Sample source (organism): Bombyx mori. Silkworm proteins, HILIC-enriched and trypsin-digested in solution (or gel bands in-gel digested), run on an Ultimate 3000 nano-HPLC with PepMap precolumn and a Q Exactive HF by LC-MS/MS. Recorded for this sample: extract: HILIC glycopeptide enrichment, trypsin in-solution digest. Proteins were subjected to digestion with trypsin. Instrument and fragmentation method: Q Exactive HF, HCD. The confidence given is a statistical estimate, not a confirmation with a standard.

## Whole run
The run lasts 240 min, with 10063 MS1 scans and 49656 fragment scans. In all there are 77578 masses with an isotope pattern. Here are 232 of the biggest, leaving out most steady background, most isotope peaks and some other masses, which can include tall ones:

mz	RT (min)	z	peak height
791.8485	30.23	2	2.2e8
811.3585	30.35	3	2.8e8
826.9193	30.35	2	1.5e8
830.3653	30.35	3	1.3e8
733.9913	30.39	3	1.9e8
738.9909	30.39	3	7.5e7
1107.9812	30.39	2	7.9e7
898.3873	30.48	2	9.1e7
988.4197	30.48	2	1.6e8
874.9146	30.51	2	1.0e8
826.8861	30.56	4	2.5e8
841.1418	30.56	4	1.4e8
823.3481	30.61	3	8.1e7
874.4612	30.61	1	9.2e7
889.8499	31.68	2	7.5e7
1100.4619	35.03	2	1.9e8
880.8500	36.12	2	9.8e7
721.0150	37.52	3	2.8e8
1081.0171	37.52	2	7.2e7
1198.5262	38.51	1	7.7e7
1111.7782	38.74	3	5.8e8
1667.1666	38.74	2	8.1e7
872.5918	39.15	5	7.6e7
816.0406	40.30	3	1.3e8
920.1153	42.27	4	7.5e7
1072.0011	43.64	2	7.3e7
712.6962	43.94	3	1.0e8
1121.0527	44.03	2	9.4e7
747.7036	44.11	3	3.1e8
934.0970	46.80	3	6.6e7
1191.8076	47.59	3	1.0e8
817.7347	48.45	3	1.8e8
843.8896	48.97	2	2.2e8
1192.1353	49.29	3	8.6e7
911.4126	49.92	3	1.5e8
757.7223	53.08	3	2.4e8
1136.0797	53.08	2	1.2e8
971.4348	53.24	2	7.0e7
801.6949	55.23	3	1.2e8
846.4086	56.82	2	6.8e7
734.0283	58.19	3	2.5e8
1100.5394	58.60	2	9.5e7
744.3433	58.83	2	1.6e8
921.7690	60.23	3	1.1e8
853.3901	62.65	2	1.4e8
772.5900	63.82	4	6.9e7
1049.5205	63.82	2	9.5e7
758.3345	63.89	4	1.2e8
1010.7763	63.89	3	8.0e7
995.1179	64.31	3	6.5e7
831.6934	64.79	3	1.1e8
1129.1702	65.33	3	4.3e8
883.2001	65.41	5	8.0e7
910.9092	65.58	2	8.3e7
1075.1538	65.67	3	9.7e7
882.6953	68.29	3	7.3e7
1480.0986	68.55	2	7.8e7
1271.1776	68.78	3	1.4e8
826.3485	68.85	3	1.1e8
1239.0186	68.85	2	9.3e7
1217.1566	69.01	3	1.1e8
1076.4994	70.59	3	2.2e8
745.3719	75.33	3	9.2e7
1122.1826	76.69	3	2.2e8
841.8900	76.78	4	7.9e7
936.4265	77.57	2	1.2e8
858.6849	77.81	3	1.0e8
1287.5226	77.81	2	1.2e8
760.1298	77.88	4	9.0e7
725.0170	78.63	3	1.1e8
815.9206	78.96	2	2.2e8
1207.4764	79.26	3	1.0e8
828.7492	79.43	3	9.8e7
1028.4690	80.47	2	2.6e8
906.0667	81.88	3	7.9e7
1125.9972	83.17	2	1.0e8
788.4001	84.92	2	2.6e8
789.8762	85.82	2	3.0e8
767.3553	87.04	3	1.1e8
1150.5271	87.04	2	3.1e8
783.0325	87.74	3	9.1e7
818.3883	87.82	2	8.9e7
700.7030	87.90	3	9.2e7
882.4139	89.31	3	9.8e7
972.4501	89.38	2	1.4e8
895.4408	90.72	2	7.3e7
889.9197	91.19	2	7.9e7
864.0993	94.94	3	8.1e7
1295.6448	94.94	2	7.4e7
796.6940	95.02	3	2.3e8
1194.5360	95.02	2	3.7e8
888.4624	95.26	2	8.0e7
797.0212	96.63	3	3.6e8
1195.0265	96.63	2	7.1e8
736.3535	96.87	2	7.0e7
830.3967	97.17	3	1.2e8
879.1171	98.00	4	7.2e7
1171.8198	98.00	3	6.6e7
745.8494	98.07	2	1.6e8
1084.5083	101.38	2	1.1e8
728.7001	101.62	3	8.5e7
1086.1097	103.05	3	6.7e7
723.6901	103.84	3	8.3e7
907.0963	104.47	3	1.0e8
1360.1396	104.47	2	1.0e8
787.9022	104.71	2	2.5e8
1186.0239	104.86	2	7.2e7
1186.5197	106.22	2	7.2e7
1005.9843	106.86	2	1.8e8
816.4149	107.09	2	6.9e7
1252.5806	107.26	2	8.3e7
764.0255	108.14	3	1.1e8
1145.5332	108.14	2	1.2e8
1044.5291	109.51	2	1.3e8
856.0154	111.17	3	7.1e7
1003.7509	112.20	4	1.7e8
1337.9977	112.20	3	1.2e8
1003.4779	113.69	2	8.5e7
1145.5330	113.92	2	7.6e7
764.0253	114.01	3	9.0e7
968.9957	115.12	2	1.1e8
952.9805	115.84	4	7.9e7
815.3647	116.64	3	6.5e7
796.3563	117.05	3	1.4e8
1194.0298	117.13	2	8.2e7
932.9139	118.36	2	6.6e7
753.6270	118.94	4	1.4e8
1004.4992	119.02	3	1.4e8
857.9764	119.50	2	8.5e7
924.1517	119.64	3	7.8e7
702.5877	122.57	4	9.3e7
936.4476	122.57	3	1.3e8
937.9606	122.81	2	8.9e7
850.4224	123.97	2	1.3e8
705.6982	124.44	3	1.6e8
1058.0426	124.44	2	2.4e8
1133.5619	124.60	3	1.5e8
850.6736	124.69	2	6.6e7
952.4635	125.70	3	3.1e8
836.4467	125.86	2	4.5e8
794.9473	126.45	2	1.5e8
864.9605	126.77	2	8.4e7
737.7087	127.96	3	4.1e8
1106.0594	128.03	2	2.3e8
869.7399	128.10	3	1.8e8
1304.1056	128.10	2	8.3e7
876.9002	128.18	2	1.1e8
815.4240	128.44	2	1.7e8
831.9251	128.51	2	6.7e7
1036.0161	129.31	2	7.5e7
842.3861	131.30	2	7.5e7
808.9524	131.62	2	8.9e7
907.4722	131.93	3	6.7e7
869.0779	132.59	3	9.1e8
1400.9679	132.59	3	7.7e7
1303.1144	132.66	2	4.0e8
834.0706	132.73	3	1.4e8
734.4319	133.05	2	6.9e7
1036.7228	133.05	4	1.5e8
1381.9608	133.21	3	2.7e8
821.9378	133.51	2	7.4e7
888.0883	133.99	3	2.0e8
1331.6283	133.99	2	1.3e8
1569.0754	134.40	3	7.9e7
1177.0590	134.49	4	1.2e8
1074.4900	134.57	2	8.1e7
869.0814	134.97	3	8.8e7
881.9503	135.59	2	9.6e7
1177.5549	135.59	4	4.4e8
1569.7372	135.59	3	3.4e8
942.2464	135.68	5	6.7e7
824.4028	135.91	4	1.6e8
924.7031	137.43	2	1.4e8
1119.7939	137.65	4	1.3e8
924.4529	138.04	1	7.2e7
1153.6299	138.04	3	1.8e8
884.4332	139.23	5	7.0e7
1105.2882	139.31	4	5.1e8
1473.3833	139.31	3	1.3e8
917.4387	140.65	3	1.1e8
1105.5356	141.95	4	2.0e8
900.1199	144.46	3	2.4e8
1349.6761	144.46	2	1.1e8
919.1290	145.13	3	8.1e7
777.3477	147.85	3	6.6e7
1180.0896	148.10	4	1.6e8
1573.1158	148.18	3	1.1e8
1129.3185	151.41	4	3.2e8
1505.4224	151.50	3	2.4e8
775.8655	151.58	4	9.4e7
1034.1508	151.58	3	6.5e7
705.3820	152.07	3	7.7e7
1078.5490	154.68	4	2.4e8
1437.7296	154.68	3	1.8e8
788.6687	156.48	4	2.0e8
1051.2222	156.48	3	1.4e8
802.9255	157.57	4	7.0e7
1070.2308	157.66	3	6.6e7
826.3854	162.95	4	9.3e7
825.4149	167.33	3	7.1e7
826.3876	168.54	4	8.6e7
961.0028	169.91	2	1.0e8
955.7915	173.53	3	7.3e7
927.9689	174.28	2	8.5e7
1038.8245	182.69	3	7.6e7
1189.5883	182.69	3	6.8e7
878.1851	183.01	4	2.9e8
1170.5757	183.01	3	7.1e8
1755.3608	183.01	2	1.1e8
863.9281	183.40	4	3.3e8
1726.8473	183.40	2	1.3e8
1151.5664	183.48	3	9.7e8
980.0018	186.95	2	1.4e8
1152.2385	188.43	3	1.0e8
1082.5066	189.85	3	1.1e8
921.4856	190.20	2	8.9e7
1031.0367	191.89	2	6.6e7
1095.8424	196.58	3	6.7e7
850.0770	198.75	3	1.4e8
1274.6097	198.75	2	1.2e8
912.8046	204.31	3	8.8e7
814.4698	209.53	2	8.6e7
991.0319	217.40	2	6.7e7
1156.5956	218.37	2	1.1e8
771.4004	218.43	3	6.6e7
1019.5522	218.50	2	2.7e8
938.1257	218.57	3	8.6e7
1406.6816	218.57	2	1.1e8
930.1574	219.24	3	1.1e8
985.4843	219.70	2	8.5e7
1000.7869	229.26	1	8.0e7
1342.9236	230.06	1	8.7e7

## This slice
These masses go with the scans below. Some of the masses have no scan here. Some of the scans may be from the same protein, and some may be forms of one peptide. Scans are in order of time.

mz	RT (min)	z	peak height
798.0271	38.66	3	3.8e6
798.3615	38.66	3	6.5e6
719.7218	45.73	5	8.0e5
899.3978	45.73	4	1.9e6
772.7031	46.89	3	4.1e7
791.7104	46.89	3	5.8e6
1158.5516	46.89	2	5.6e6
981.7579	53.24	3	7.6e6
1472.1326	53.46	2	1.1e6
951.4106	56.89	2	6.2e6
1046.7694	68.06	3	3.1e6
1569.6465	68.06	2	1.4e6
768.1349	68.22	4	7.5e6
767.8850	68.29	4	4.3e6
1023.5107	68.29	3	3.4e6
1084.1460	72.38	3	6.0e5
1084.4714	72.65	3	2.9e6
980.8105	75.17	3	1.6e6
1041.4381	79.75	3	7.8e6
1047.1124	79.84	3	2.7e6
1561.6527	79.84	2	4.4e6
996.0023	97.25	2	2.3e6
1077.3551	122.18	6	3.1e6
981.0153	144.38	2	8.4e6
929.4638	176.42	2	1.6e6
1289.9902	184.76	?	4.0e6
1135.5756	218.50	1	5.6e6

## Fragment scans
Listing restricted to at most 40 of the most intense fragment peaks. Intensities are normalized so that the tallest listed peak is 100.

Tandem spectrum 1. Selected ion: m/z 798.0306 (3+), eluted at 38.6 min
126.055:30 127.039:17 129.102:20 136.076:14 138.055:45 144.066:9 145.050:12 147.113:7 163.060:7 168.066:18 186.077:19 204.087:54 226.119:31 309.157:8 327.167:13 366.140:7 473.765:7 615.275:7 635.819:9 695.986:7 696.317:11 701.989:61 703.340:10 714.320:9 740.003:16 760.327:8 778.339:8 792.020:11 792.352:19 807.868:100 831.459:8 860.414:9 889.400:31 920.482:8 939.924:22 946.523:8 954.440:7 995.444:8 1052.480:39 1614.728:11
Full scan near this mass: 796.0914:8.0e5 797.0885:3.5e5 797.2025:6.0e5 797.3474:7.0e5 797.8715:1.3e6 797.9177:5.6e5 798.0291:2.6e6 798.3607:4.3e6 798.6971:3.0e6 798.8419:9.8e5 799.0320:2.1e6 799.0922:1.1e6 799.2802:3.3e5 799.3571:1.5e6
Marked peaks:
mz,ion
147.113,y1 +K
703.340,y6
954.440,y8 +NH
1614.728,y14
807.868,y14 2+
889.400,y15 2+ +Y
939.924,y16 2+ +T
1052.480,y18 2+ +PQ
701.989,y18 3+
740.003,y19 3+ +N
615.275,b6
778.339,b7 +Y
129.102,y1-H2O
995.444,y17-NH3 2+
760.327,b7-H2O
792.020,p-H2O 3+
792.352,p-NH3 3+
226.119,internal PQ
309.157,internal PQT-H2O
327.167,internal PQT
136.076,imm(Y)
Suggested sequence: SSNPQTYPSGYQQNHAQDQNK
Posterior probability: 90%
From: Uncharacterized protein (A0A8R2C5Y9)

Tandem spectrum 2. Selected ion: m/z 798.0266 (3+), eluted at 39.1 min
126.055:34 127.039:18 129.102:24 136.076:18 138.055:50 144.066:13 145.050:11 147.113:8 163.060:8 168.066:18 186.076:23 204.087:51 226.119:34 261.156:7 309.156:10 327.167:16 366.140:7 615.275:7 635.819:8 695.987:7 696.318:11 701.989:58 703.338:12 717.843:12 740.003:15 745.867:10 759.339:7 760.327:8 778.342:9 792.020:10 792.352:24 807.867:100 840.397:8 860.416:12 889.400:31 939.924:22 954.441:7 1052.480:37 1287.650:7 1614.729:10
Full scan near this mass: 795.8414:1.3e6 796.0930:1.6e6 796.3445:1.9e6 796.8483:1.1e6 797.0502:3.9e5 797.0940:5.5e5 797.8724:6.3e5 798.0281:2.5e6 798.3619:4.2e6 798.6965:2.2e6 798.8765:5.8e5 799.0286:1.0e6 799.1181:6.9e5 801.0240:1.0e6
The same precursor as scan 1. The peaks in common include that scan's y8, y14, y14 2+, y15 2+, y16 2+, y18 2+, y18 3+ and y19 3+.
Marked peaks:
mz,ion
147.113,y1 +K
261.156,y2 +N
703.338,y6
840.397,y7 +H
954.441,y8 +N
759.339,y13 2+
1614.729,y14 +P
807.867,y14 2+
889.400,y15 2+ +Y
939.924,y16 2+ +T
1052.480,y18 2+ +PQ
701.989,y18 3+
740.003,y19 3+ +N
615.275,b6
778.342,b7 +Y
129.102,y1-H2O
760.327,b7-H2O
792.020,p-H2O 3+
792.352,p-NH3 3+
226.119,internal PQ
309.156,internal PQT-H2O
327.167,internal PQT
136.076,imm(Y)
Suggested sequence: SSNPQTYPSGYQQNHAQDQNK
Posterior probability: 99%
From: Uncharacterized protein (A0A8R2C5Y9)

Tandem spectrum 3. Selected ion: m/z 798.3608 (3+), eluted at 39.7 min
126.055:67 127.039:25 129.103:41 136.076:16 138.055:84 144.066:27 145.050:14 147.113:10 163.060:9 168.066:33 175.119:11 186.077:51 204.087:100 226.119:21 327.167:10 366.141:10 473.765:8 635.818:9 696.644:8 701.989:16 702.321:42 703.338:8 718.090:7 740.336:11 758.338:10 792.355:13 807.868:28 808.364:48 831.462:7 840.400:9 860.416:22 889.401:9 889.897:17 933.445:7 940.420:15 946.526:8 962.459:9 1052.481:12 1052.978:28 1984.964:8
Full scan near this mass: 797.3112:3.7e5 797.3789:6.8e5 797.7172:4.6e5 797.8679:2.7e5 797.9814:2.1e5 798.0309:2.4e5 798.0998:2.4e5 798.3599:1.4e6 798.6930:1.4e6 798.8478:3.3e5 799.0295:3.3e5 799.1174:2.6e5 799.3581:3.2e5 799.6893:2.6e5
Against scan 1, this peptide measures about 0.99 Da heavier. Shared peaks include scan 1's y1 and y6. Moved by the same mass, divided by the ion's charge: that scan's y14 2+ to 808.364, y15 2+ to 889.897, y16 2+ to 940.420, y18 2+ to 1052.978, y18 3+ to 702.321.
Marked peaks:
mz,ion
147.113,y1 +K
703.338,y6
840.400,y7 +H
808.364,y14 2+
889.897,y15 2+ +Y
940.420,y16 2+ +T
1052.978,y18 2+ +PQ
702.321,y18 3+
740.336,y19 3+ +N
129.103,y1-H2O
792.355,p-H2O 3+
136.076,imm(Y)
Suggested sequence: SSNPQTYPSGYQQN[Deamidated]HAQDQNK
Posterior probability: 50%
Also possible: SSNPQTYPSGYQQ[Deamidated]NHAQDQNK (prob. 20%); SSNPQTYPSGYQ[Deamidated]QNHAQDQNK (prob. 15%)
Too few site-determining ions to place the modification firmly.
From: Uncharacterized protein (A0A8R2C5Y9)

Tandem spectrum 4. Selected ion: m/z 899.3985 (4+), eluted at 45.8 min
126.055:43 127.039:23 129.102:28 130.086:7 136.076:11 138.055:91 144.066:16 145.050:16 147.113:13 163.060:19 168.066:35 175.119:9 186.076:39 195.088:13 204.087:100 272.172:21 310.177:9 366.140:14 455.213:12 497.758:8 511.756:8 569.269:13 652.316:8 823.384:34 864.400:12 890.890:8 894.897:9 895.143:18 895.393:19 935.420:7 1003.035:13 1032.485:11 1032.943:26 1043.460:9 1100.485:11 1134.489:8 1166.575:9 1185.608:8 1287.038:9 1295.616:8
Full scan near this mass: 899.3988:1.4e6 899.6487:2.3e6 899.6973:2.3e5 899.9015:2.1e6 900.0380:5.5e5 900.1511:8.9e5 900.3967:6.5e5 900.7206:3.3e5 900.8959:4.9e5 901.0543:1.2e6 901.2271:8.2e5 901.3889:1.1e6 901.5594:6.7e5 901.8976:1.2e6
Marked peaks:
mz,ion
147.113,y1 +K
310.177,y2 +Y
823.384,y7
1166.575,y10 +TNK
1295.616,y11 +E
935.420,y16 2+
1043.460,y18 2+ +SE
1100.485,y19 2+ +N
1287.038,y22 2+ +DEE
195.088,b2 +HG
652.316,b6
455.213,b8 2+ +QE
511.756,b9 2+ +I
569.269,b10 2+ +D
129.102,y1-H2O
130.086,y1-NH3
894.897,p-H2O 4+
895.143,p-NH3 4+
136.076,imm(Y)
895.393,p-NH3 4+ iso1
Suggested sequence: HGQSNKQEIDEENSEENTTEETNKPDEATYK
Posterior probability: 90%
From: WKF domain-containing protein (100216501, B7U2V8)

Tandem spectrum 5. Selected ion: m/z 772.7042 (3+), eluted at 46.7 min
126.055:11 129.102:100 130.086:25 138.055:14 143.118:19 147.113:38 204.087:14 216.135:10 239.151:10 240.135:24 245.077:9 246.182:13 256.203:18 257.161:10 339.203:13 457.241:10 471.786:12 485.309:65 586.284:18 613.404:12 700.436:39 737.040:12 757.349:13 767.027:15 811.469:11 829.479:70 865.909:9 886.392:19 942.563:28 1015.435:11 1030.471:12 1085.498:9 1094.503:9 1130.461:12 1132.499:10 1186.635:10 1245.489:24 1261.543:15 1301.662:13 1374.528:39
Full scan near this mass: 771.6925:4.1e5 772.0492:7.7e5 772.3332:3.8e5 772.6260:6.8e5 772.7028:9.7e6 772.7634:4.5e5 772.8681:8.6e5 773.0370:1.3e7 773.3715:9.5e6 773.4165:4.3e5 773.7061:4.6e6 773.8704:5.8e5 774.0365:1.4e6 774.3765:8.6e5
Marked peaks:
mz,ion
147.113,y1 +K
246.182,y2 +V
485.309,y5 +PAA
613.404,y6 +K
700.436,y7 +S
829.479,y8 +E
942.563,y9 +I
471.786,y9 2+
1186.635,y11 +DE
1301.662,y12 +D
865.909,y16 2+
1030.471,y19 2+ +EAE
1094.503,y20 2+ +Q
257.161,b2 +KQ
457.241,b4 +EA
586.284,b5 +E
757.349,b7 +GN
886.392,b8 +E
1015.435,b9 +E
1130.461,b10 +D
1245.489,b11 +D
1374.528,b12 +E
1085.498,b20 2+
129.102,y1-H2O
130.086,y1-NH3
811.469,y8-H2O
239.151,b2-H2O
240.135,b2-NH3
767.027,p-NH3 3+
216.135,internal SK
245.077,internal ED
339.203,internal PAAV
Suggested sequence: KQEAEGNEEDDEIESKPAAVK
Posterior probability: 99%
From: WKF domain-containing protein (100216501, B7U2V8)

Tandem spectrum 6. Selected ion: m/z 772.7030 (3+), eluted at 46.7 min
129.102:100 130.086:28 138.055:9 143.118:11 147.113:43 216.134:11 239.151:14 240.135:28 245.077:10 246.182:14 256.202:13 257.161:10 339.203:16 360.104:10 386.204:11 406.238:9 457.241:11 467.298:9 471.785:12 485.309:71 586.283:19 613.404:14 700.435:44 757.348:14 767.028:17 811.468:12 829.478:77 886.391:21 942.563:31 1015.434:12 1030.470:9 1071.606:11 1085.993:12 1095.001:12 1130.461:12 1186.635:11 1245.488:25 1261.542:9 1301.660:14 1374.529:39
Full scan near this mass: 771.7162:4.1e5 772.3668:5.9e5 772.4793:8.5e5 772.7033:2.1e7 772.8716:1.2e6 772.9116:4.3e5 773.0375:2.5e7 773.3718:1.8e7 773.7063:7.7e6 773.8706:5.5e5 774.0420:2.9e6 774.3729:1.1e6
The same precursor as scan 5 and at about the same time. Shared peaks include that scan's y6, y7, y8, y9, y9 2+, y11, y12 and y19 2+.
Marked peaks:
mz,ion
147.113,y1 +K
246.182,y2 +V
485.309,y5 +PAA
613.404,y6 +K
700.435,y7 +S
829.478,y8 +E
942.563,y9 +I
471.785,y9 2+
1071.606,y10 +E
1186.635,y11 +D
1301.660,y12 +D
1030.470,y19 2+
257.161,b2 +KQ
386.204,b3 +E
457.241,b4 +A
586.283,b5 +E
757.348,b7 +GN
886.391,b8 +E
1015.434,b9 +E
1130.461,b10 +D
1245.488,b11 +D
1374.529,b12 +E
129.102,y1-H2O
130.086,y1-NH3
811.468,y8-H2O
406.238,y8-H2O 2+
1085.993,y20-NH3 2+
239.151,b2-H2O
240.135,b2-NH3
767.028,p-NH3 3+
216.134,internal SK
245.077,internal ED
339.203,internal PAAV
360.104,internal EDD
Suggested sequence: KQEAEGNEEDDEIESKPAAVK
Posterior probability: 99%
From: WKF domain-containing protein (100216501, B7U2V8)

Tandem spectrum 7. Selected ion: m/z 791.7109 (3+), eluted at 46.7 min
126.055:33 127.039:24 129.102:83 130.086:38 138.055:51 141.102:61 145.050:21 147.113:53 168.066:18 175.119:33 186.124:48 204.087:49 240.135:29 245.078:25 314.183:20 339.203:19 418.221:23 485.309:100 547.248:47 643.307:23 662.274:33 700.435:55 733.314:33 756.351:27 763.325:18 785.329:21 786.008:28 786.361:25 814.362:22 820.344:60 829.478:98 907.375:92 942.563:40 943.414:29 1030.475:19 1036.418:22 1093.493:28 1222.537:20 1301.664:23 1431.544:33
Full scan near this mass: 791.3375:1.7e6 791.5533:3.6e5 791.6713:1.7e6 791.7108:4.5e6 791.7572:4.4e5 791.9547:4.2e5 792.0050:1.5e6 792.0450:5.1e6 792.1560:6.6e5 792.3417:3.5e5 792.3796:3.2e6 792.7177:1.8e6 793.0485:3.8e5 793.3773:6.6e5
Compared with scan 5, the neutral mass is about 57.02 Da heavier. The peaks in common include scan 5's y1, y5, y7, y8, y9, y12 and y19 2+. Moved by the same mass: that scan's b2 to 314.183, b5 to 643.307, b7 to 814.362, b8 to 943.414, b12 to 1431.544.
Marked peaks:
mz,ion
147.113,y1 +K
485.309,y5
700.435,y7 +SK
829.478,y8 +E
942.563,y9 +I
1301.664,y12 +DDE
1030.475,y19 2+
186.124,b1 +[Carbamidomethyl]-K
314.183,b2 +Q
643.307,b5 +EAE
814.362,b7 +GN
943.414,b8 +E
1431.544,b12
129.102,y1-H2O
130.086,y1-NH3
240.135,internal PAA
339.203,internal PAAV
Suggested sequence: [Carbamidomethyl]-KQEAEGNEEDDEIESKPAAVK
Posterior probability: 75%
Also possible: K[Carbamidomethyl]QEAEGNEEDDEIESKPAAVK (prob. 10%)
Too few site-determining ions to place the modification firmly.
From: WKF domain-containing protein (100216501, B7U2V8)

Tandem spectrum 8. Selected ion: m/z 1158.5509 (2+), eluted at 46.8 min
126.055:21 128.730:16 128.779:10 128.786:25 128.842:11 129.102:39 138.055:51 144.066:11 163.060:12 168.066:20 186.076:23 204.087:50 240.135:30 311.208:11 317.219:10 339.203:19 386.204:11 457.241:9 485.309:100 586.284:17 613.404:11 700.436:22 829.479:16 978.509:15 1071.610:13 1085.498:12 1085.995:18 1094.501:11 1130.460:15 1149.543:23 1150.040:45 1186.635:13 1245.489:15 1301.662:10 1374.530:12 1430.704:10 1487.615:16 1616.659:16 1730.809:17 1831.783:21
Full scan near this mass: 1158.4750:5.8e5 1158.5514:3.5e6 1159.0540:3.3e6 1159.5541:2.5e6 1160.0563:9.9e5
The same neutral mass as scan 6, in a different charge state and at about the same time. The peaks in common include that scan's b12, y5, y6, y7, y8, y10, y11 and y12.
Marked peaks:
mz,ion
317.219,y3 +AVK
485.309,y5 +PA
613.404,y6 +K
700.436,y7 +S
829.479,y8 +E
1071.610,y10 +EI
1186.635,y11 +D
1301.662,y12 +D
1430.704,y13 +E
1730.809,y16 +GNE
1094.501,y20 2+
386.204,b3 +KQE
457.241,b4 +A
586.284,b5 +E
1130.460,b10
1245.489,b11 +D
1374.530,b12 +E
1487.615,b13 +I
1616.659,b14 +E
1831.783,b16 +SK
1085.498,b20 2+
129.102,y1-H2O
1085.995,y20-NH3 2+
240.135,b2-NH3
1149.543,p-H2O 2+
1150.040,p-NH3 2+
339.203,internal PAAV
Suggested sequence: KQEAEGNEEDDEIESKPAAVK
Posterior probability: 99%
From: WKF domain-containing protein (100216501, B7U2V8)

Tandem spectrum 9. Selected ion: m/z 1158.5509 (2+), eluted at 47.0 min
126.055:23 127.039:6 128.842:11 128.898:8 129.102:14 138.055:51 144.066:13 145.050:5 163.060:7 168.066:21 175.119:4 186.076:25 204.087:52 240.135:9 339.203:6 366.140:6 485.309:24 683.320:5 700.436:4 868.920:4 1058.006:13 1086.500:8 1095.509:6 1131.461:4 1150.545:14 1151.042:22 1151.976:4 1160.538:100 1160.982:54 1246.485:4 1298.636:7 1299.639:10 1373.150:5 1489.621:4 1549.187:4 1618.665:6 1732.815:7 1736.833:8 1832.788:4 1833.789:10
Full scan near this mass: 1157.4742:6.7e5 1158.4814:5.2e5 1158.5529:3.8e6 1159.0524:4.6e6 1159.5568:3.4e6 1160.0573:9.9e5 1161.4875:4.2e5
Marked peaks:
mz,ion
485.309,y5
700.436,y7 +SK
129.102,y1-H2O
240.135,b2-NH3
Suggested sequence: KQEAEGNEEDDEIESKPAAVK
Posterior probability: 60%
From: WKF domain-containing protein (100216501, B7U2V8), if the peptide is right

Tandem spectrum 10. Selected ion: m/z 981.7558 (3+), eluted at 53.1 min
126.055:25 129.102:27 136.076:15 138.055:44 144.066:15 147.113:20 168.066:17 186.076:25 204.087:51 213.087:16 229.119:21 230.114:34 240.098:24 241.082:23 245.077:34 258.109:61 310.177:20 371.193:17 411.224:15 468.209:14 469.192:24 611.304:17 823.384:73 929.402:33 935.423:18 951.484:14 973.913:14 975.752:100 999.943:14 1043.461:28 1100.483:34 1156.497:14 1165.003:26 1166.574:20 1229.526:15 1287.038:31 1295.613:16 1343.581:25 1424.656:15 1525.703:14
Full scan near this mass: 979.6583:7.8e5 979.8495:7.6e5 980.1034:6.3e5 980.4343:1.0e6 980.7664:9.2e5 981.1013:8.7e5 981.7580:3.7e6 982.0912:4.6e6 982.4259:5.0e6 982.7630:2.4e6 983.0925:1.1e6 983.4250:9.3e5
Against scan 4, this peptide measures about 651.32 Da lighter. Recurring here: scan 4's y2, y7, y10, y11, y16 2+, y18 2+, y19 2+ and y22 2+.
Marked peaks:
mz,ion
147.113,y1 +K
310.177,y2 +Y
411.224,y3 +T
611.304,y5 +EA
823.384,y7 +PD
951.484,y8 +K
1166.574,y10 +TN
1295.613,y11 +E
1424.656,y12 +E
1525.703,y13 +T
935.423,y16 2+ +ENT
999.943,y17 2+ +E
1043.461,y18 2+ +S
1100.483,y19 2+ +N
1165.003,y20 2+ +E
1229.526,y21 2+ +E
1287.038,y22 2+ +D
1343.581,y23 2+ +I
258.109,b2 +QE
371.193,b3 +I
129.102,y1-H2O
1156.497,y20-NH3 2+
240.098,b2-H2O
241.082,b2-NH3
468.209,b4-H2O
469.192,b4-NH3
230.114,a2
975.752,p-H2O 3+
213.087,internal PD
229.119,internal ID
245.077,internal DE
136.076,imm(Y)
Suggested sequence: QEIDEENSEENTTEETNKPDEATYK
Posterior probability: 99%
From: WKF domain-containing protein (100216501, B7U2V8)

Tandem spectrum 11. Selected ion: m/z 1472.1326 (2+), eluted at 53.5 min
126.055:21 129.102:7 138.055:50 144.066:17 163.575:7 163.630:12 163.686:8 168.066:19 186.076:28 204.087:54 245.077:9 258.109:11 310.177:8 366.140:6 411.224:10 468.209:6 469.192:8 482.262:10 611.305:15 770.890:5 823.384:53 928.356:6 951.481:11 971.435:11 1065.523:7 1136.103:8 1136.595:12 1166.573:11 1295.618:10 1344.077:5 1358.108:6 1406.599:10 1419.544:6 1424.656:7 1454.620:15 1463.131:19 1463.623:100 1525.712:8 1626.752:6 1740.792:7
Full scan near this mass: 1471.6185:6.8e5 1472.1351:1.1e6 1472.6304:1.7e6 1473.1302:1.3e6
The same neutral mass as scan 10, in a different charge state and at about the same time. Recurring here: scan 10's y3, y5, y7, y8, y10, y11, y12 and y13.
Marked peaks:
mz,ion
310.177,y2 +YK
411.224,y3 +T
482.262,y4 +A
611.305,y5 +E
823.384,y7 +PD
951.481,y8 +K
1065.523,y9 +N
1166.573,y10 +T
1295.618,y11 +E
1424.656,y12 +E
1525.712,y13 +T
1626.752,y14 +T
1740.792,y15 +N
258.109,b2 +QE
129.102,y1-H2O
468.209,b4-H2O
469.192,b4-NH3
928.356,b8-NH3
1463.131,p-H2O 2+
1463.623,p-NH3 2+
245.077,internal DE
Suggested sequence: QEIDEENSEENTTEETNKPDEATYK
Posterior probability: 99%
From: WKF domain-containing protein (100216501, B7U2V8)

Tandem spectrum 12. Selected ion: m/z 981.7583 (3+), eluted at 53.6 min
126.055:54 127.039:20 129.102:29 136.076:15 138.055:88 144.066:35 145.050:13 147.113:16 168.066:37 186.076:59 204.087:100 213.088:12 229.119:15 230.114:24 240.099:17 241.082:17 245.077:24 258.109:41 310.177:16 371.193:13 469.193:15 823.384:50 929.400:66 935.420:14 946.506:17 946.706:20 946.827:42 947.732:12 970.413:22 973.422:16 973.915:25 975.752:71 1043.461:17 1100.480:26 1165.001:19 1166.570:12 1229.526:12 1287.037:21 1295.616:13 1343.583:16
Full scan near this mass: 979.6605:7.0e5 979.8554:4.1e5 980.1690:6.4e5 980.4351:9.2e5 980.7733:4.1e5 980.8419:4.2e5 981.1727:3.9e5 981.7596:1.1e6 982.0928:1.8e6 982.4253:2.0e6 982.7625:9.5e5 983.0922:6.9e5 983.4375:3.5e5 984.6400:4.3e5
Same neutral mass as scan 11, in a different charge state and at about the same time. The peaks in common include that scan's b2, y2, y7, y10 and y11.
Marked peaks:
mz,ion
147.113,y1 +K
310.177,y2 +Y
823.384,y7
1166.570,y10 +TNK
1295.616,y11 +E
935.420,y16 2+
1043.461,y18 2+ +SE
1100.480,y19 2+ +N
1165.001,y20 2+ +E
1229.526,y21 2+ +E
1287.037,y22 2+ +D
1343.583,y23 2+ +I
258.109,b2 +QE
371.193,b3 +I
129.102,y1-H2O
240.099,b2-H2O
241.082,b2-NH3
469.193,b4-NH3
230.114,a2
975.752,p-H2O 3+
136.076,imm(Y)
Suggested sequence: QEIDEENSEENTTEETNKPDEATYK
Posterior probability: 99%
From: WKF domain-containing protein (100216501, B7U2V8)

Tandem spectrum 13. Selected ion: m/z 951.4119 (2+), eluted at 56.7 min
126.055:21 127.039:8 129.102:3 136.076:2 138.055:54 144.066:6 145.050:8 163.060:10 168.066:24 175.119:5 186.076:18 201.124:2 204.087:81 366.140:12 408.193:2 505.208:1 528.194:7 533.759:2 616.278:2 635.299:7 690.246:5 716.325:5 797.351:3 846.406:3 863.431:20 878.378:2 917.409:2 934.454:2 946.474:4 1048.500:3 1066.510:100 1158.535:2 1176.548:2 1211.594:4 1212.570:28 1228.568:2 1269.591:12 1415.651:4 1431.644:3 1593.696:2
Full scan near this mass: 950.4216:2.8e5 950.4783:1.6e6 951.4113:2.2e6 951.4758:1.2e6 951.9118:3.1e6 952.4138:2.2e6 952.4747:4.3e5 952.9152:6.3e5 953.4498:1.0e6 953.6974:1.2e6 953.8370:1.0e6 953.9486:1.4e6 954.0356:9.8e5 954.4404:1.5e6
Marked peaks:
mz,ion
408.193,y3 +C[Carbamidomethyl]TK
616.278,b5
129.102,y1-H2O
505.208,y4-NH3
201.124,a2
138.055,ox HexNAc fragment
144.066,ox HexNAc fragment
168.066,ox HexNAc-2H2O
186.076,ox HexNAc-H2O
204.087,ox HexNAc
366.140,ox HexHexNAc
528.194,ox Hex2HexNAc
533.759,Y1 2+
635.299,Y2 2+
716.325,Y3 2+
797.351,Y4 2+
863.431,Y0
878.378,Y5 2+
1066.510,Y1
1212.570,Y1+Fuc
1269.591,Y2
1415.651,Y2+Fuc
1431.644,Y3
1593.696,Y4
Suggested sequence: DLLN[Glycan:HexNAc2Hex3Fuc1]C[Carbamidomethyl]TK
Posterior probability: 90%
From: Connectin (A0A8R1WKU4)

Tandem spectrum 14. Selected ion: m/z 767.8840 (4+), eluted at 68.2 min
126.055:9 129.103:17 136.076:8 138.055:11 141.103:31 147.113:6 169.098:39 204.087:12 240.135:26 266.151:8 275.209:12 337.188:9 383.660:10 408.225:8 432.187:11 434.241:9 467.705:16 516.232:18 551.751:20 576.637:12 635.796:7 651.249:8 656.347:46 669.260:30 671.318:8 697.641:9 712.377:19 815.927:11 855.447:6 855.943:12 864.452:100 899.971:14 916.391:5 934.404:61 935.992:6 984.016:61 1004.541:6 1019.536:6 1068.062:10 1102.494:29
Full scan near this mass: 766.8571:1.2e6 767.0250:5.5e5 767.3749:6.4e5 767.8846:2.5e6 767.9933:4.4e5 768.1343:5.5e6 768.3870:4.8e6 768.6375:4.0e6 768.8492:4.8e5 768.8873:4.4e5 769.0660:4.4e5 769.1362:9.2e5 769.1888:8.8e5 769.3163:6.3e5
Marked peaks:
mz,ion
147.113,y1 +K
275.209,y2 +K
1004.541,y9
815.927,y15 2+
864.452,y16 2+ +P
576.637,y16 3+
899.971,y17 2+ +A
984.016,y19 2+ +PA
656.347,y19 3+
1019.536,y20 2+ +A
1068.062,y21 2+ +P
712.377,y21 3+
669.260,b6
383.660,b7 2+ +P
432.187,b8 2+ +P
934.404,b9 +A
467.705,b9 2+
516.232,b10 2+ +P
1102.494,b11 +A
551.751,b11 2+
635.796,b13 2+ +PA
671.318,b14 2+ +A
129.103,y1-H2O
855.447,y16-H2O 2+
855.943,y16-NH3 2+
651.249,b6-H2O
916.391,b9-H2O
141.103,internal PA-CO
169.098,internal PA
240.135,internal APA
266.151,internal PPA
337.188,internal PAPA
408.225,internal PAPAA
434.241,internal PPAPA
Suggested sequence: SNNHSEPPAPAPAAPPLSNNTTANNTIDKK
Posterior probability: 90%
From: Protein kinase C and casein kinase substrate in neurons protein 1 (A0A8R2M0T2)

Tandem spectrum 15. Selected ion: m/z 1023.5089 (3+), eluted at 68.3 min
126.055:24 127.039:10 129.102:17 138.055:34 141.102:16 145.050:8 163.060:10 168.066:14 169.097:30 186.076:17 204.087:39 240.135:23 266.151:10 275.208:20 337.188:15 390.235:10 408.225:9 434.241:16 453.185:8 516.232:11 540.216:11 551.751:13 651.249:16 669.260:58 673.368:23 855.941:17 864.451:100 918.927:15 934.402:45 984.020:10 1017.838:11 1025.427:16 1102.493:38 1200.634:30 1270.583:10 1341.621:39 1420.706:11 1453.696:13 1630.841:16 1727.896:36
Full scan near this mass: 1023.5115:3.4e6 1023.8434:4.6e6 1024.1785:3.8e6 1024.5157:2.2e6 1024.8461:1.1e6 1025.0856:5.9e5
The same neutral mass as scan 14, at another charge and at about the same time. Recurring here: that scan's b6, b9, b10 2+, b11, b11 2+, y2, y16 2+ and y19 2+.
Marked peaks:
mz,ion
275.208,y2 +KK
390.235,y3 +D
1420.706,y13
1630.841,y15 +PL
1727.896,y16 +P
864.451,y16 2+
984.020,y19 2+ +PAA
1200.634,y24 2+
453.185,b4
540.216,b5 +S
669.260,b6 +E
934.402,b9 +PPA
516.232,b10 2+ +P
1102.493,b11 +A
551.751,b11 2+
1270.583,b13 +PA
1341.621,b14 +A
129.102,y1-H2O
855.941,y16-NH3 2+
651.249,b6-H2O
1017.838,p-NH3 3+
141.102,internal PA-CO
169.097,internal PA
240.135,internal APA
266.151,internal PPA
337.188,internal PAPA
408.225,internal PAPAA
434.241,internal PPAPA
Suggested sequence: SNNHSEPPAPAPAAPPLSNNTTANNTIDKK
Posterior probability: 90%
From: Protein kinase C and casein kinase substrate in neurons protein 1 (A0A8R2M0T2)

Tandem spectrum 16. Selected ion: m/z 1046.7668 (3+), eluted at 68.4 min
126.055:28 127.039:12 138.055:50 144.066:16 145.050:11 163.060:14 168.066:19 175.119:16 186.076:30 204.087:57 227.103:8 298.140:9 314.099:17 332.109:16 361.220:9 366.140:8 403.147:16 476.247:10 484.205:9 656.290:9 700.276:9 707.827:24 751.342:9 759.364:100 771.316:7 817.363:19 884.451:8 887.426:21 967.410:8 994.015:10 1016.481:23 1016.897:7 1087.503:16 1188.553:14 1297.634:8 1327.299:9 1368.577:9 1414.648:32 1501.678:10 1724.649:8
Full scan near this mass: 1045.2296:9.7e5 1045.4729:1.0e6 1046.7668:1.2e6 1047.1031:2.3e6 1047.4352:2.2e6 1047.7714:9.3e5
Marked peaks:
mz,ion
175.119,y1 +R
361.220,y3 +SV
476.247,y4 +D
759.364,y7 +PAD
887.426,y8 +Q
1087.503,y10 +AE
1188.553,y11 +T
1414.648,y13 +PE
707.827,y13 2+
1501.678,y14 +S
751.342,y14 2+
967.410,y18 2+
1368.577,y26 2+
332.109,b3 +DSE
403.147,b4 +A
700.276,b7 +PAE
771.316,b8 +A
1724.649,b17
314.099,b3-H2O
227.103,internal PE
298.140,internal EAP
484.205,internal PAEAD
656.290,internal PETAEQ
Suggested sequence: DSEAPAEADATM[Oxidation]DTSESPETAEQPADDSVR
Posterior probability: 99%
From: Uncharacterized protein (101744752, A0A8R1WGY3)

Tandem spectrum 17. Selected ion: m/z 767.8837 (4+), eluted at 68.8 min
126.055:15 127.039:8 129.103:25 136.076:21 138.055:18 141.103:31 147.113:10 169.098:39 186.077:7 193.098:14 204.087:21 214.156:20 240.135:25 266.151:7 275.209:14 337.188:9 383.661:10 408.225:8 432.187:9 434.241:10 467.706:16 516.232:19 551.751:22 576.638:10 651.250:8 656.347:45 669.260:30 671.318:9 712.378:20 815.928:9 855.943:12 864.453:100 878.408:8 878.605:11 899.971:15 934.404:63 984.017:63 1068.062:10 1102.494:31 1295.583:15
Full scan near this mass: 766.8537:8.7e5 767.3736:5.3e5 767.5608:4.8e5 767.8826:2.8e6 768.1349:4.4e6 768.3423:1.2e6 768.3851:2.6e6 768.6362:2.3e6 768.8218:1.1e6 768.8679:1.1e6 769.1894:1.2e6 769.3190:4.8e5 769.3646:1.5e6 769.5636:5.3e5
Same neutral mass as scan 15, in a different charge state. Shared peaks include scan 15's b6, b9, b10 2+, b11, b11 2+, y2, y16 2+ and y19 2+.
Marked peaks:
mz,ion
147.113,y1 +K
275.209,y2 +K
815.928,y15 2+
864.453,y16 2+ +P
576.638,y16 3+
899.971,y17 2+ +A
984.017,y19 2+ +PA
656.347,y19 3+
1068.062,y21 2+ +PA
712.378,y21 3+
669.260,b6
383.661,b7 2+ +P
432.187,b8 2+ +P
934.404,b9 +A
467.706,b9 2+
516.232,b10 2+ +P
1102.494,b11 +A
551.751,b11 2+
671.318,b14 2+ +PAA
129.103,y1-H2O
855.943,y16-NH3 2+
651.250,b6-H2O
141.103,internal PA-CO
169.098,internal PA
240.135,internal APA
266.151,internal PPA
337.188,internal PAPA
408.225,internal PAPAA
434.241,internal PPAPA
Suggested sequence: SNNHSEPPAPAPAAPPLSNNTTANNTIDKK
Posterior probability: 90%
From: Protein kinase C and casein kinase substrate in neurons protein 1 (A0A8R2M0T2)

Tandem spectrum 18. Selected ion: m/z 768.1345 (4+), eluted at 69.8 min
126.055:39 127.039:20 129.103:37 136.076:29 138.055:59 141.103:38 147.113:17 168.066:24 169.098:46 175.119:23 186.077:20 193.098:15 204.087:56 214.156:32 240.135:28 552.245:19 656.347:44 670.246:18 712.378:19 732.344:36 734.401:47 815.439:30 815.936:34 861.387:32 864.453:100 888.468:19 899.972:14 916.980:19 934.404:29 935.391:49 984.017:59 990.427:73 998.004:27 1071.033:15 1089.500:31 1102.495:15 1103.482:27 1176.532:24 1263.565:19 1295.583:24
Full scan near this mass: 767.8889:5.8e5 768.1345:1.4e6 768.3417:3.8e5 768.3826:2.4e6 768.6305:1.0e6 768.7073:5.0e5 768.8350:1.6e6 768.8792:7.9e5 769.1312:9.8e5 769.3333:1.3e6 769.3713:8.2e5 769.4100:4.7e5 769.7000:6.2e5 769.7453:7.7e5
Marked peaks:
mz,ion
147.113,y1 +K
864.453,y16 2+
899.972,y17 2+ +A
984.017,y19 2+ +PA
656.347,y19 3+
712.378,y21 3+ +PA
670.246,b6
935.391,b9 +PPA
1103.482,b11 +PA
552.245,b11 2+
129.103,y1-H2O
240.135,internal APA
Suggested sequence: SN[Deamidated]NHSEPPAPAPAAPPLSNNTTANNTIDKK
Posterior probability: 45%
Also possible: SNN[Deamidated]HSEPPAPAPAAPPLSNNTTANNTIDKK (prob. 45%)
Too few site-determining ions to place the modification firmly.
From: Protein kinase C and casein kinase substrate in neurons protein 1 (A0A8R2M0T2)

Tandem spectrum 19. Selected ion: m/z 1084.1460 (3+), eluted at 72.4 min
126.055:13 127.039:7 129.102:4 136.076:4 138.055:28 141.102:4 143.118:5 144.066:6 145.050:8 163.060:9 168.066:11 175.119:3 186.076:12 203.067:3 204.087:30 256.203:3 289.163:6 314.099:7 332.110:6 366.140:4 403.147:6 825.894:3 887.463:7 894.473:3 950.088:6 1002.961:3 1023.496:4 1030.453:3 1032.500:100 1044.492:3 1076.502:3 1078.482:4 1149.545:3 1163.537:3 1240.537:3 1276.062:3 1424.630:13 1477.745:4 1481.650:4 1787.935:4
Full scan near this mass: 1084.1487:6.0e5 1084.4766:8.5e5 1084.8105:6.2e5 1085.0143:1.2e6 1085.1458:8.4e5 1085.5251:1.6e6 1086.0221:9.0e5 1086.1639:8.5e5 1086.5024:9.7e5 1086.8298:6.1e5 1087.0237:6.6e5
Relative to scan 16, the neutral mass is about 112.14 Da heavier. The peaks in common include that scan's b3 and b4. Shifted by that mass, divided by the ion's charge: that scan's y26 2+ to 1424.630 (y27 2+ here).
Marked peaks:
mz,ion
887.463,y8
1240.537,y23 2+
1276.062,y24 2+ +A
1424.630,y27 2+ +PAE
203.067,b2 +DS
332.110,b3 +E
403.147,b4 +A
129.102,y1-H2O
314.099,b3-H2O
Suggested sequence: DSEAPAEADATMDTSESPETAEQPADDSVRK
Posterior probability: 60%
From: Uncharacterized protein (101744752, A0A8R1WGY3), if the peptide is right

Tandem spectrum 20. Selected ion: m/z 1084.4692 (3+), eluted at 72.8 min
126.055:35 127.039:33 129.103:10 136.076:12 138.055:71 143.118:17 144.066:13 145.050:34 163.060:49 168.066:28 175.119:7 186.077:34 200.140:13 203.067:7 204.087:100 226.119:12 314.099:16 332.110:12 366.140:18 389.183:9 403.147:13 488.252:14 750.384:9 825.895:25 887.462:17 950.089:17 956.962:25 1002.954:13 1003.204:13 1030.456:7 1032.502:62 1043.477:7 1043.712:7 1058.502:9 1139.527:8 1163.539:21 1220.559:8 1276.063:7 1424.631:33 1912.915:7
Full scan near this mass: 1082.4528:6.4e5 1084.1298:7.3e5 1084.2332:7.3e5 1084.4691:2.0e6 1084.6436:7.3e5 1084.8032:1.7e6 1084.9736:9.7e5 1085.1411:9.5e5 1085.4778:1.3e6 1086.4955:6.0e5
Marked peaks:
mz,ion
887.462,y8
1276.063,y24 2+
1424.631,y27 2+ +PAE
203.067,b2 +DS
332.110,b3 +E
403.147,b4 +A
129.103,y1-H2O
314.099,b3-H2O
Suggested sequence: DSEAPAEADATMDTSESPETAEQPADDSVRK at M+1
Posterior probability: 60%
From: Uncharacterized protein (101744752, A0A8R1WGY3), if the peptide is right

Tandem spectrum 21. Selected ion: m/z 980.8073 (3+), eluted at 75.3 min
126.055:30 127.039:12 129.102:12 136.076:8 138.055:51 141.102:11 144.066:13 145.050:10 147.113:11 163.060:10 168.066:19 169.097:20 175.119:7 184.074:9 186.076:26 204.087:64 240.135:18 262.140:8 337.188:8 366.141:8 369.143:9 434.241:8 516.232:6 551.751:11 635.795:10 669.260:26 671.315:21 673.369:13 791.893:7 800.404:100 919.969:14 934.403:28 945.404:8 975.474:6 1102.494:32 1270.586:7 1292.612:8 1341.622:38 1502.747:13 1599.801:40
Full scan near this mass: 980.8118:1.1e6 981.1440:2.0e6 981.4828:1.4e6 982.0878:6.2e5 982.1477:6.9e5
Against scan 15, the neutral mass is about 128.10 Da lighter. Shared peaks include scan 15's b6, b9, b10 2+, b11, b11 2+, b13 and b14. Moved by the same mass, divided by the ion's charge: scan 15's y13 to 1292.612 (y12 here), y15 to 1502.747 (y14 here), y16 to 1599.801 (y15 here), y16 2+ to 800.404 (y15 2+ here), y19 2+ to 919.969 (y18 2+ here).
Marked peaks:
mz,ion
147.113,y1 +K
262.140,y2 +D
1292.612,y12
1502.747,y14 +PL
1599.801,y15 +P
800.404,y15 2+
919.969,y18 2+ +PAA
669.260,b6
934.403,b9 +PPA
516.232,b10 2+ +P
1102.494,b11 +A
551.751,b11 2+
1270.586,b13 +PA
635.795,b13 2+
1341.622,b14 +A
671.315,b14 2+
129.102,y1-H2O
791.893,y15-NH3 2+
184.074,b2-H2O
141.102,internal PA-CO
169.097,internal PA
240.135,internal APA
337.188,internal PAPA
434.241,internal PPAPA
Suggested sequence: SNNHSEPPAPAPAAPPLSNNTTANNTIDK
Posterior probability: 90%
From: Protein kinase C and casein kinase substrate in neurons protein 1 (A0A8R2M0T2)

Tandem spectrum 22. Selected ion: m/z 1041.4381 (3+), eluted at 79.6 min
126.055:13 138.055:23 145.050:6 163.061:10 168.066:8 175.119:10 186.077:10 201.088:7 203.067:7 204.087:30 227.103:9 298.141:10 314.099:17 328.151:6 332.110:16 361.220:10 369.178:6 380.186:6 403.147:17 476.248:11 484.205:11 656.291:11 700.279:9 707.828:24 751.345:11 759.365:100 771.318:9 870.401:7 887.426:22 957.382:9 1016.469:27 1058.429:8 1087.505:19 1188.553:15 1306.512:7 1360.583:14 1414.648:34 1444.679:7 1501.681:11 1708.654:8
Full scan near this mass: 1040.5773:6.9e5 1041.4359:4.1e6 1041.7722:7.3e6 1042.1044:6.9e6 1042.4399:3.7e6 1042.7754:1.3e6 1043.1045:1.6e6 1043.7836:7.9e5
Relative to scan 16, this peptide measures about 15.99 Da lighter. Recurring here: scan 16's y7, y8, y10, y11, y13, y13 2+, y14 and y14 2+. Shifted by that mass, divided by the ion's charge: scan 16's b17 to 1708.654, y26 2+ to 1360.583.
Marked peaks:
mz,ion
175.119,y1 +R
361.220,y3 +SV
476.248,y4 +D
759.365,y7 +PAD
380.186,y7 2+
887.426,y8 +Q
1016.469,y9 +E
1087.505,y10 +A
1188.553,y11 +T
1414.648,y13 +PE
707.828,y13 2+
1501.681,y14 +S
751.345,y14 2+
1360.583,y26 2+
203.067,b2 +DS
332.110,b3 +E
403.147,b4 +A
700.279,b7 +PAE
771.318,b8 +A
957.382,b10 +DA
1058.429,b11 +T
1708.654,b17
870.401,y8-NH3
314.099,b3-H2O
201.088,internal EA
227.103,internal PE
298.141,internal EAP
328.151,internal PET
369.178,internal EAPA
484.205,internal PAEAD
656.291,internal PETAEQ
Suggested sequence: DSEAPAEADATMDTSESPETAEQPADDSVR
Posterior probability: 99%
From: Uncharacterized protein (101744752, A0A8R1WGY3)

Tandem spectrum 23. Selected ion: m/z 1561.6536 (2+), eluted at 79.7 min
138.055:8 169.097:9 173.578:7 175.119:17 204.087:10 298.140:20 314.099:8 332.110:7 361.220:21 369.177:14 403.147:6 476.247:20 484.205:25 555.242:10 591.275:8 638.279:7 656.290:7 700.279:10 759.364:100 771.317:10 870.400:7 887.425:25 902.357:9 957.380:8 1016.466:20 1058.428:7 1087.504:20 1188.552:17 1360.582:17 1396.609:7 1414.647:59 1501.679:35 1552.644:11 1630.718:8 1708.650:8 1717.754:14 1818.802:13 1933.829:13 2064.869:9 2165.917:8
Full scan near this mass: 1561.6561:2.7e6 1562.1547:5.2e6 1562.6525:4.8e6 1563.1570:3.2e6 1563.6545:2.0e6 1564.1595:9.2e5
The same neutral mass as scan 22, at another charge and at about the same time. Shared peaks include scan 22's y7, y8, y9, y10, y11, y13, y14 and y26 2+.
Marked peaks:
mz,ion
175.119,y1 +R
361.220,y3 +SV
476.247,y4 +D
591.275,y5 +D
759.364,y7 +PA
887.425,y8 +Q
1016.466,y9 +E
1087.504,y10 +A
1188.552,y11 +T
1414.647,y13 +PE
1501.679,y14 +S
1630.718,y15 +E
1717.754,y16 +S
1818.802,y17 +T
1933.829,y18 +D
2064.869,y19 +M
2165.917,y20 +T
1360.582,y26 2+
332.110,b3 +DSE
403.147,b4 +A
700.279,b7 +PAE
771.317,b8 +A
957.380,b10 +DA
1058.428,b11 +T
1708.650,b17
870.400,y8-NH3
314.099,b3-H2O
1552.644,p-H2O 2+
169.097,internal AP
298.140,internal EAP
369.177,internal EAPA
484.205,internal PAEAD
555.242,internal PAEADA
656.290,internal PETAEQ
Suggested sequence: DSEAPAEADATMDTSESPETAEQPADDSVR
Posterior probability: 99%
From: Uncharacterized protein (101744752, A0A8R1WGY3)

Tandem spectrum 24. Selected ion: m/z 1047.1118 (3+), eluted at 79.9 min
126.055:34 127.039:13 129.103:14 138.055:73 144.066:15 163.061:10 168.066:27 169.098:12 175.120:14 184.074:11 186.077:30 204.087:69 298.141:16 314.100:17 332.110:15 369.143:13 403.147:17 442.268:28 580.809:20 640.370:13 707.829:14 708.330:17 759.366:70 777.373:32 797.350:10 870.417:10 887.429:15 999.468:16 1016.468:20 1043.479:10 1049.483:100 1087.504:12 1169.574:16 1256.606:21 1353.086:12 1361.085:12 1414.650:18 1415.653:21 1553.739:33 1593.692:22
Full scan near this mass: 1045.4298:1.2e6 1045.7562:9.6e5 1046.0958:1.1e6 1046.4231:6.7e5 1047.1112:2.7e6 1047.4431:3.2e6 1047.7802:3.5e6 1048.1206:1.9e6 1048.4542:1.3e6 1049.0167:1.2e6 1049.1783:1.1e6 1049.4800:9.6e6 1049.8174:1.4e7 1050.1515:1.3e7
Marked peaks:
mz,ion
175.120,y1 +R
759.366,y7
887.429,y8 +Q
1016.468,y9 +E
1087.504,y10 +A
1414.650,y13 +PET
707.829,y13 2+
332.110,b3 +DSE
403.147,b4 +A
314.100,b3-H2O
298.141,internal EAP
708.330,y13 2+ iso1
1415.653,y13 iso1
Suggested sequence: DSEAPAEADATM[Oxidation]DTSESPETAEQPADDSVR at M+1
Posterior probability: 70%
Also possible: DSEAP[Oxidation]AEADATMDTSESPETAEQPADDSVR at M+1 (prob. 20%)
Too few site-determining ions to place the modification firmly.
From: Uncharacterized protein (101744752, A0A8R1WGY3)

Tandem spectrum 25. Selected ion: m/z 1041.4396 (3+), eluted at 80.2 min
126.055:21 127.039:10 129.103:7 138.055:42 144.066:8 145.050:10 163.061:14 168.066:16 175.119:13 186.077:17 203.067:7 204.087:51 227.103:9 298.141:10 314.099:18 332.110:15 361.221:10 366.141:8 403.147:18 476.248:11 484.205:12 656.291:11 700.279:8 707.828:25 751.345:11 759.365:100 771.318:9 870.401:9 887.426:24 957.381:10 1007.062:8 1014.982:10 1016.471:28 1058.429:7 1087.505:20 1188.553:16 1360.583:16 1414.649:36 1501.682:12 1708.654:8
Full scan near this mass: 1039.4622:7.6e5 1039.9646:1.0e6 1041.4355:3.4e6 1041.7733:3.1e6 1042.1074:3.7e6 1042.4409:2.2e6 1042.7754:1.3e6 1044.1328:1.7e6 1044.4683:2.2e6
The same neutral mass as scan 23, in a different charge state and at about the same time. Recurring here: scan 23's y7, y8, y9, y10, y11, y13, y14 and y26 2+.
Marked peaks:
mz,ion
175.119,y1 +R
361.221,y3 +SV
476.248,y4 +D
759.365,y7 +PAD
887.426,y8 +Q
1016.471,y9 +E
1087.505,y10 +A
1188.553,y11 +T
1414.649,y13 +PE
707.828,y13 2+
1501.682,y14 +S
751.345,y14 2+
1360.583,y26 2+
203.067,b2 +DS
332.110,b3 +E
403.147,b4 +A
700.279,b7 +PAE
771.318,b8 +A
957.381,b10 +DA
1058.429,b11 +T
1708.654,b17
870.401,y8-NH3
314.099,b3-H2O
227.103,internal PE
298.141,internal EAP
484.205,internal PAEAD
656.291,internal PETAEQ
Suggested sequence: DSEAPAEADATMDTSESPETAEQPADDSVR
Posterior probability: 99%
From: Uncharacterized protein (101744752, A0A8R1WGY3)

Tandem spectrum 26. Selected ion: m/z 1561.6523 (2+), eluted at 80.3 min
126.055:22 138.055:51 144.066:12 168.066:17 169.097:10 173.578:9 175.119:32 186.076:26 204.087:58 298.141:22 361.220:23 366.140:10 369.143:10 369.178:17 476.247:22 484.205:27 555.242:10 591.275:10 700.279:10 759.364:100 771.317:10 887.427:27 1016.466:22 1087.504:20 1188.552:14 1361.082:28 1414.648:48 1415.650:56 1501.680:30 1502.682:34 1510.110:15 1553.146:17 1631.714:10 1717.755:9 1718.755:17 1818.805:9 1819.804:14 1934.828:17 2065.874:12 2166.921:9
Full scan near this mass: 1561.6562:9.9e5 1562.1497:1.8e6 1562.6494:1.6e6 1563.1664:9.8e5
Same neutral mass as scan 22, in a different charge state. Recurring here: that scan's y4, y7, y8, y9, y10, y11, y13 and y14.
Marked peaks:
mz,ion
175.119,y1 +R
361.220,y3 +SV
476.247,y4 +D
591.275,y5 +D
759.364,y7 +PA
887.427,y8 +Q
1016.466,y9 +E
1087.504,y10 +A
1188.552,y11 +T
1414.648,y13 +PE
1501.680,y14 +S
1717.755,y16 +SE
1818.805,y17 +T
700.279,b7
771.317,b8 +A
1553.146,p-NH3 2+
169.097,internal AP
298.141,internal EAP
369.178,internal EAPA
484.205,internal PAEAD
555.242,internal PAEADA
1415.650,y13 iso1
1502.682,y14 iso1
1718.755,y16 iso1
1819.804,y17 iso1
Suggested sequence: DSEAPAEADATMDTSESPETAEQPADDSVR
Posterior probability: 99%
From: Uncharacterized protein (101744752, A0A8R1WGY3)

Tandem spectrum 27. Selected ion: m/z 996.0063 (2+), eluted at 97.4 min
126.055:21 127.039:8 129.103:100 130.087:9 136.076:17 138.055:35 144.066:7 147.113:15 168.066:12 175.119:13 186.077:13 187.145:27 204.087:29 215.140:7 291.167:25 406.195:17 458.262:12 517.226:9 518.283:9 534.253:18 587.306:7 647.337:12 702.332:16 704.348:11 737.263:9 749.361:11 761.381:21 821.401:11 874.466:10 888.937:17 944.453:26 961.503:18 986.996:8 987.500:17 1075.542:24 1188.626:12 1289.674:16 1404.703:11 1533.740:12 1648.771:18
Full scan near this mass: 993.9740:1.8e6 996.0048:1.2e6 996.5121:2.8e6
Marked peaks:
mz,ion
147.113,y1 +K
291.167,y3 +GS
406.195,y4 +D
534.253,y5 +Q
647.337,y6 +I
761.381,y7 +N
874.466,y8 +L
961.503,y9 +S
1075.542,y10 +N
1188.626,y11 +L
1289.674,y12 +T
1404.703,y13 +D
1533.740,y14 +E
1648.771,y15 +D
888.937,y16 2+ +K
215.140,b2 +TL
458.262,b4 +KD
587.306,b5 +E
702.332,b6 +D
129.103,y1-H2O
130.087,y1-NH3
517.226,y5-NH3
187.145,a2
986.996,p-H2O 2+
987.500,p-H2O 2+ iso1
Suggested sequence: TLKDEDTLNSLNIQDGSK
Posterior probability: 99%
From: very-long-chain enoyl-CoA reductase (101742899, A0A8R1WJD8)

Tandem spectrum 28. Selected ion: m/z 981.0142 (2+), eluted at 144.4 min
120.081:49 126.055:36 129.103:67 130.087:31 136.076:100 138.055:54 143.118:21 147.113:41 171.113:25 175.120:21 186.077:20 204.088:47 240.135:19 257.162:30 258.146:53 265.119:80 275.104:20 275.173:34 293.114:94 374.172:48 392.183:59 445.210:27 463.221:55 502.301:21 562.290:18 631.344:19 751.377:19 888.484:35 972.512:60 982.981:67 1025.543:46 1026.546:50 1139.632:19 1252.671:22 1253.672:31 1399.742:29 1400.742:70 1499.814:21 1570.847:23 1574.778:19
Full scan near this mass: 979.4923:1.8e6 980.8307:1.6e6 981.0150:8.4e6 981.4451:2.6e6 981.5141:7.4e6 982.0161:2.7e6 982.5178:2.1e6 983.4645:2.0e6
Marked peaks:
mz,ion
147.113,y1 +K
275.173,y2 +Q
502.301,y4 +NI
631.344,y5 +E
888.484,y8 +SAV
1025.543,y9 +H
1252.671,y11 +NL
1399.742,y12 +F
293.114,b2 +EY
392.183,b3 +V
463.221,b4 +A
562.290,b5 +V
129.103,y1-H2O
130.087,y1-NH3
257.162,y2-H2O
258.146,y2-NH3
275.104,b2-H2O
374.172,b3-H2O
445.210,b4-H2O
265.119,a2
143.118,internal VA-CO
171.113,internal VA
120.081,imm(F)
136.076,imm(Y)
1026.546,y9 iso1
1253.672,y11 iso1
Suggested sequence: EYVAVFNLHSAVENIQK
Posterior probability: 99%
From: Uncharacterized protein (101744752, A0A8R1WGY3)

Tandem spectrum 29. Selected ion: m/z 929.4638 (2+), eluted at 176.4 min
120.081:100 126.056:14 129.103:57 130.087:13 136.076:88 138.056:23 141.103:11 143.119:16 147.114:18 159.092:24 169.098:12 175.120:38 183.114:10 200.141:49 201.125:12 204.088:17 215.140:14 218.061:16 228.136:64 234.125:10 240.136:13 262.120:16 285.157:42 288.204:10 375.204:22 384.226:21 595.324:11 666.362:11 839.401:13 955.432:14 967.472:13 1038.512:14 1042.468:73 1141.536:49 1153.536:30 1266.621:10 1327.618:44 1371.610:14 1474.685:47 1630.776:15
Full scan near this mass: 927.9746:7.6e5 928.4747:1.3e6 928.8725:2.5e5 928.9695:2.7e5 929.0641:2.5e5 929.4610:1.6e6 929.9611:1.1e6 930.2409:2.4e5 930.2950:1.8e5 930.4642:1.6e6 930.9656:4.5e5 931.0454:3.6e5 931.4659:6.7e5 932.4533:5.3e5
Marked peaks:
mz,ion
175.120,y1 +R
288.204,y2 +I
595.324,y5 +GSY
666.362,y6 +A
955.432,y8 +C[Carbamidomethyl]E
1042.468,y9 +S
1141.536,y10 +V
1327.618,y11 +W
1474.685,y12 +F
1630.776,y14 +GV
228.136,b2 +NI
285.157,b3 +G
384.226,b4 +V
200.141,a2
120.081,imm(F)
136.076,imm(Y)
159.092,imm(W)
Suggested sequence: NIGVFWVSC[Carbamidomethyl]EAGSYIR
Posterior probability: 99%
From: Uncharacterized protein (101744752, A0A8R1WGY3)

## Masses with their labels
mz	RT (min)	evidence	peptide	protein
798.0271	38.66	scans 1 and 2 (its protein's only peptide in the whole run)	SSNPQTYPSGYQQNHAQDQNK	Uncharacterized protein (A0A8R2C5Y9) (rests on one peptide)
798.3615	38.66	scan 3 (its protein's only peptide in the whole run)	SSNPQTYPSGYQQN[Deamidated]HAQDQNK (site uncertain)	Uncharacterized protein (A0A8R2C5Y9) (rests on one peptide)
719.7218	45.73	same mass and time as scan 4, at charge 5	HGQSNKQEIDEENSEENTTEETNKPDEATYK	WKF domain-containing protein (B7U2V8)
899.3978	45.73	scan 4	HGQSNKQEIDEENSEENTTEETNKPDEATYK	WKF domain-containing protein (B7U2V8)
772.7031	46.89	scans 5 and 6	KQEAEGNEEDDEIESKPAAVK	WKF domain-containing protein (B7U2V8)
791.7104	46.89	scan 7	[Carbamidomethyl]-KQEAEGNEEDDEIESKPAAVK (site uncertain)	WKF domain-containing protein (B7U2V8)
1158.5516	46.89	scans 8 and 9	KQEAEGNEEDDEIESKPAAVK	WKF domain-containing protein (B7U2V8)
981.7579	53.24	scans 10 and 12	QEIDEENSEENTTEETNKPDEATYK	WKF domain-containing protein (B7U2V8)
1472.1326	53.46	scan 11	QEIDEENSEENTTEETNKPDEATYK	WKF domain-containing protein (B7U2V8)
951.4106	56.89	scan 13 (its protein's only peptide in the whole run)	DLLN[Glycan:HexNAc2Hex3Fuc1]C[Carbamidomethyl]TK	Connectin (A0A8R1WKU4) (rests on one peptide)
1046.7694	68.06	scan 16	DSEAPAEADATM[Oxidation]DTSESPETAEQPADDSVR	Uncharacterized protein (A0A8R1WGY3)
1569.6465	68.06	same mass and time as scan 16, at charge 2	DSEAPAEADATM[Oxidation]DTSESPETAEQPADDSVR	Uncharacterized protein (A0A8R1WGY3)
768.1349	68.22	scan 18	SN[Deamidated]NHSEPPAPAPAAPPLSNNTTANNTIDKK (site uncertain)	Protein kinase C and casein kinase substrate in neurons protein 1 (A0A8R2M0T2)
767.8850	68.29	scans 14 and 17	SNNHSEPPAPAPAAPPLSNNTTANNTIDKK	Protein kinase C and casein kinase substrate in neurons protein 1 (A0A8R2M0T2)
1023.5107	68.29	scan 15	SNNHSEPPAPAPAAPPLSNNTTANNTIDKK	Protein kinase C and casein kinase substrate in neurons protein 1 (A0A8R2M0T2)
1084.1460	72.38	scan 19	DSEAPAEADATMDTSESPETAEQPADDSVRK (uncertain)	Uncharacterized protein (A0A8R1WGY3), if the peptide is right
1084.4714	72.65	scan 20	DSEAPAEADATMDTSESPETAEQPADDSVRK at M+1 (uncertain)	Uncharacterized protein (A0A8R1WGY3), if the peptide is right
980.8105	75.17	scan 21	SNNHSEPPAPAPAAPPLSNNTTANNTIDK	Protein kinase C and casein kinase substrate in neurons protein 1 (A0A8R2M0T2)
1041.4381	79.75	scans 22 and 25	DSEAPAEADATMDTSESPETAEQPADDSVR	Uncharacterized protein (A0A8R1WGY3)
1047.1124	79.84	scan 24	DSEAPAEADATM[Oxidation]DTSESPETAEQPADDSVR at M+1 (site uncertain)	Uncharacterized protein (A0A8R1WGY3)
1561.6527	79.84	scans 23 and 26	DSEAPAEADATMDTSESPETAEQPADDSVR	Uncharacterized protein (A0A8R1WGY3)
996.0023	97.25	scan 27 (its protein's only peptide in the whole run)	TLKDEDTLNSLNIQDGSK	very-long-chain enoyl-CoA reductase (A0A8R1WJD8) (rests on one peptide)
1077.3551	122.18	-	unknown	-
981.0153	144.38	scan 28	EYVAVFNLHSAVENIQK	Uncharacterized protein (A0A8R1WGY3)
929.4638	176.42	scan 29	NIGVFWVSC[Carbamidomethyl]EAGSYIR	Uncharacterized protein (A0A8R1WGY3)
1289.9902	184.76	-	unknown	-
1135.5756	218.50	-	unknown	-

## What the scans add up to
- Scans 4, 5, 6, 7, 8, 10, 11 and 12: 3 peptides of WKF domain-containing protein (100216501, B7U2V8). These scans cover residues 33-53 and 190-220 of its 231 residues. Scan 9 may belong here too.
- Scans 14, 15, 17, 18 and 21: 2 peptides of Protein kinase C and casein kinase substrate in neurons protein 1 (A0A8R2M0T2). These scans cover residues 384-413 of its 524 residues.
- Scans 16, 22, 23, 24, 25, 26, 28 and 29: 3 peptides of Uncharacterized protein (101744752, A0A8R1WGY3). These scans cover residues 151-167, 211-226 and 465-494 of its 510 residues. Scans 19 and 20 may belong here too.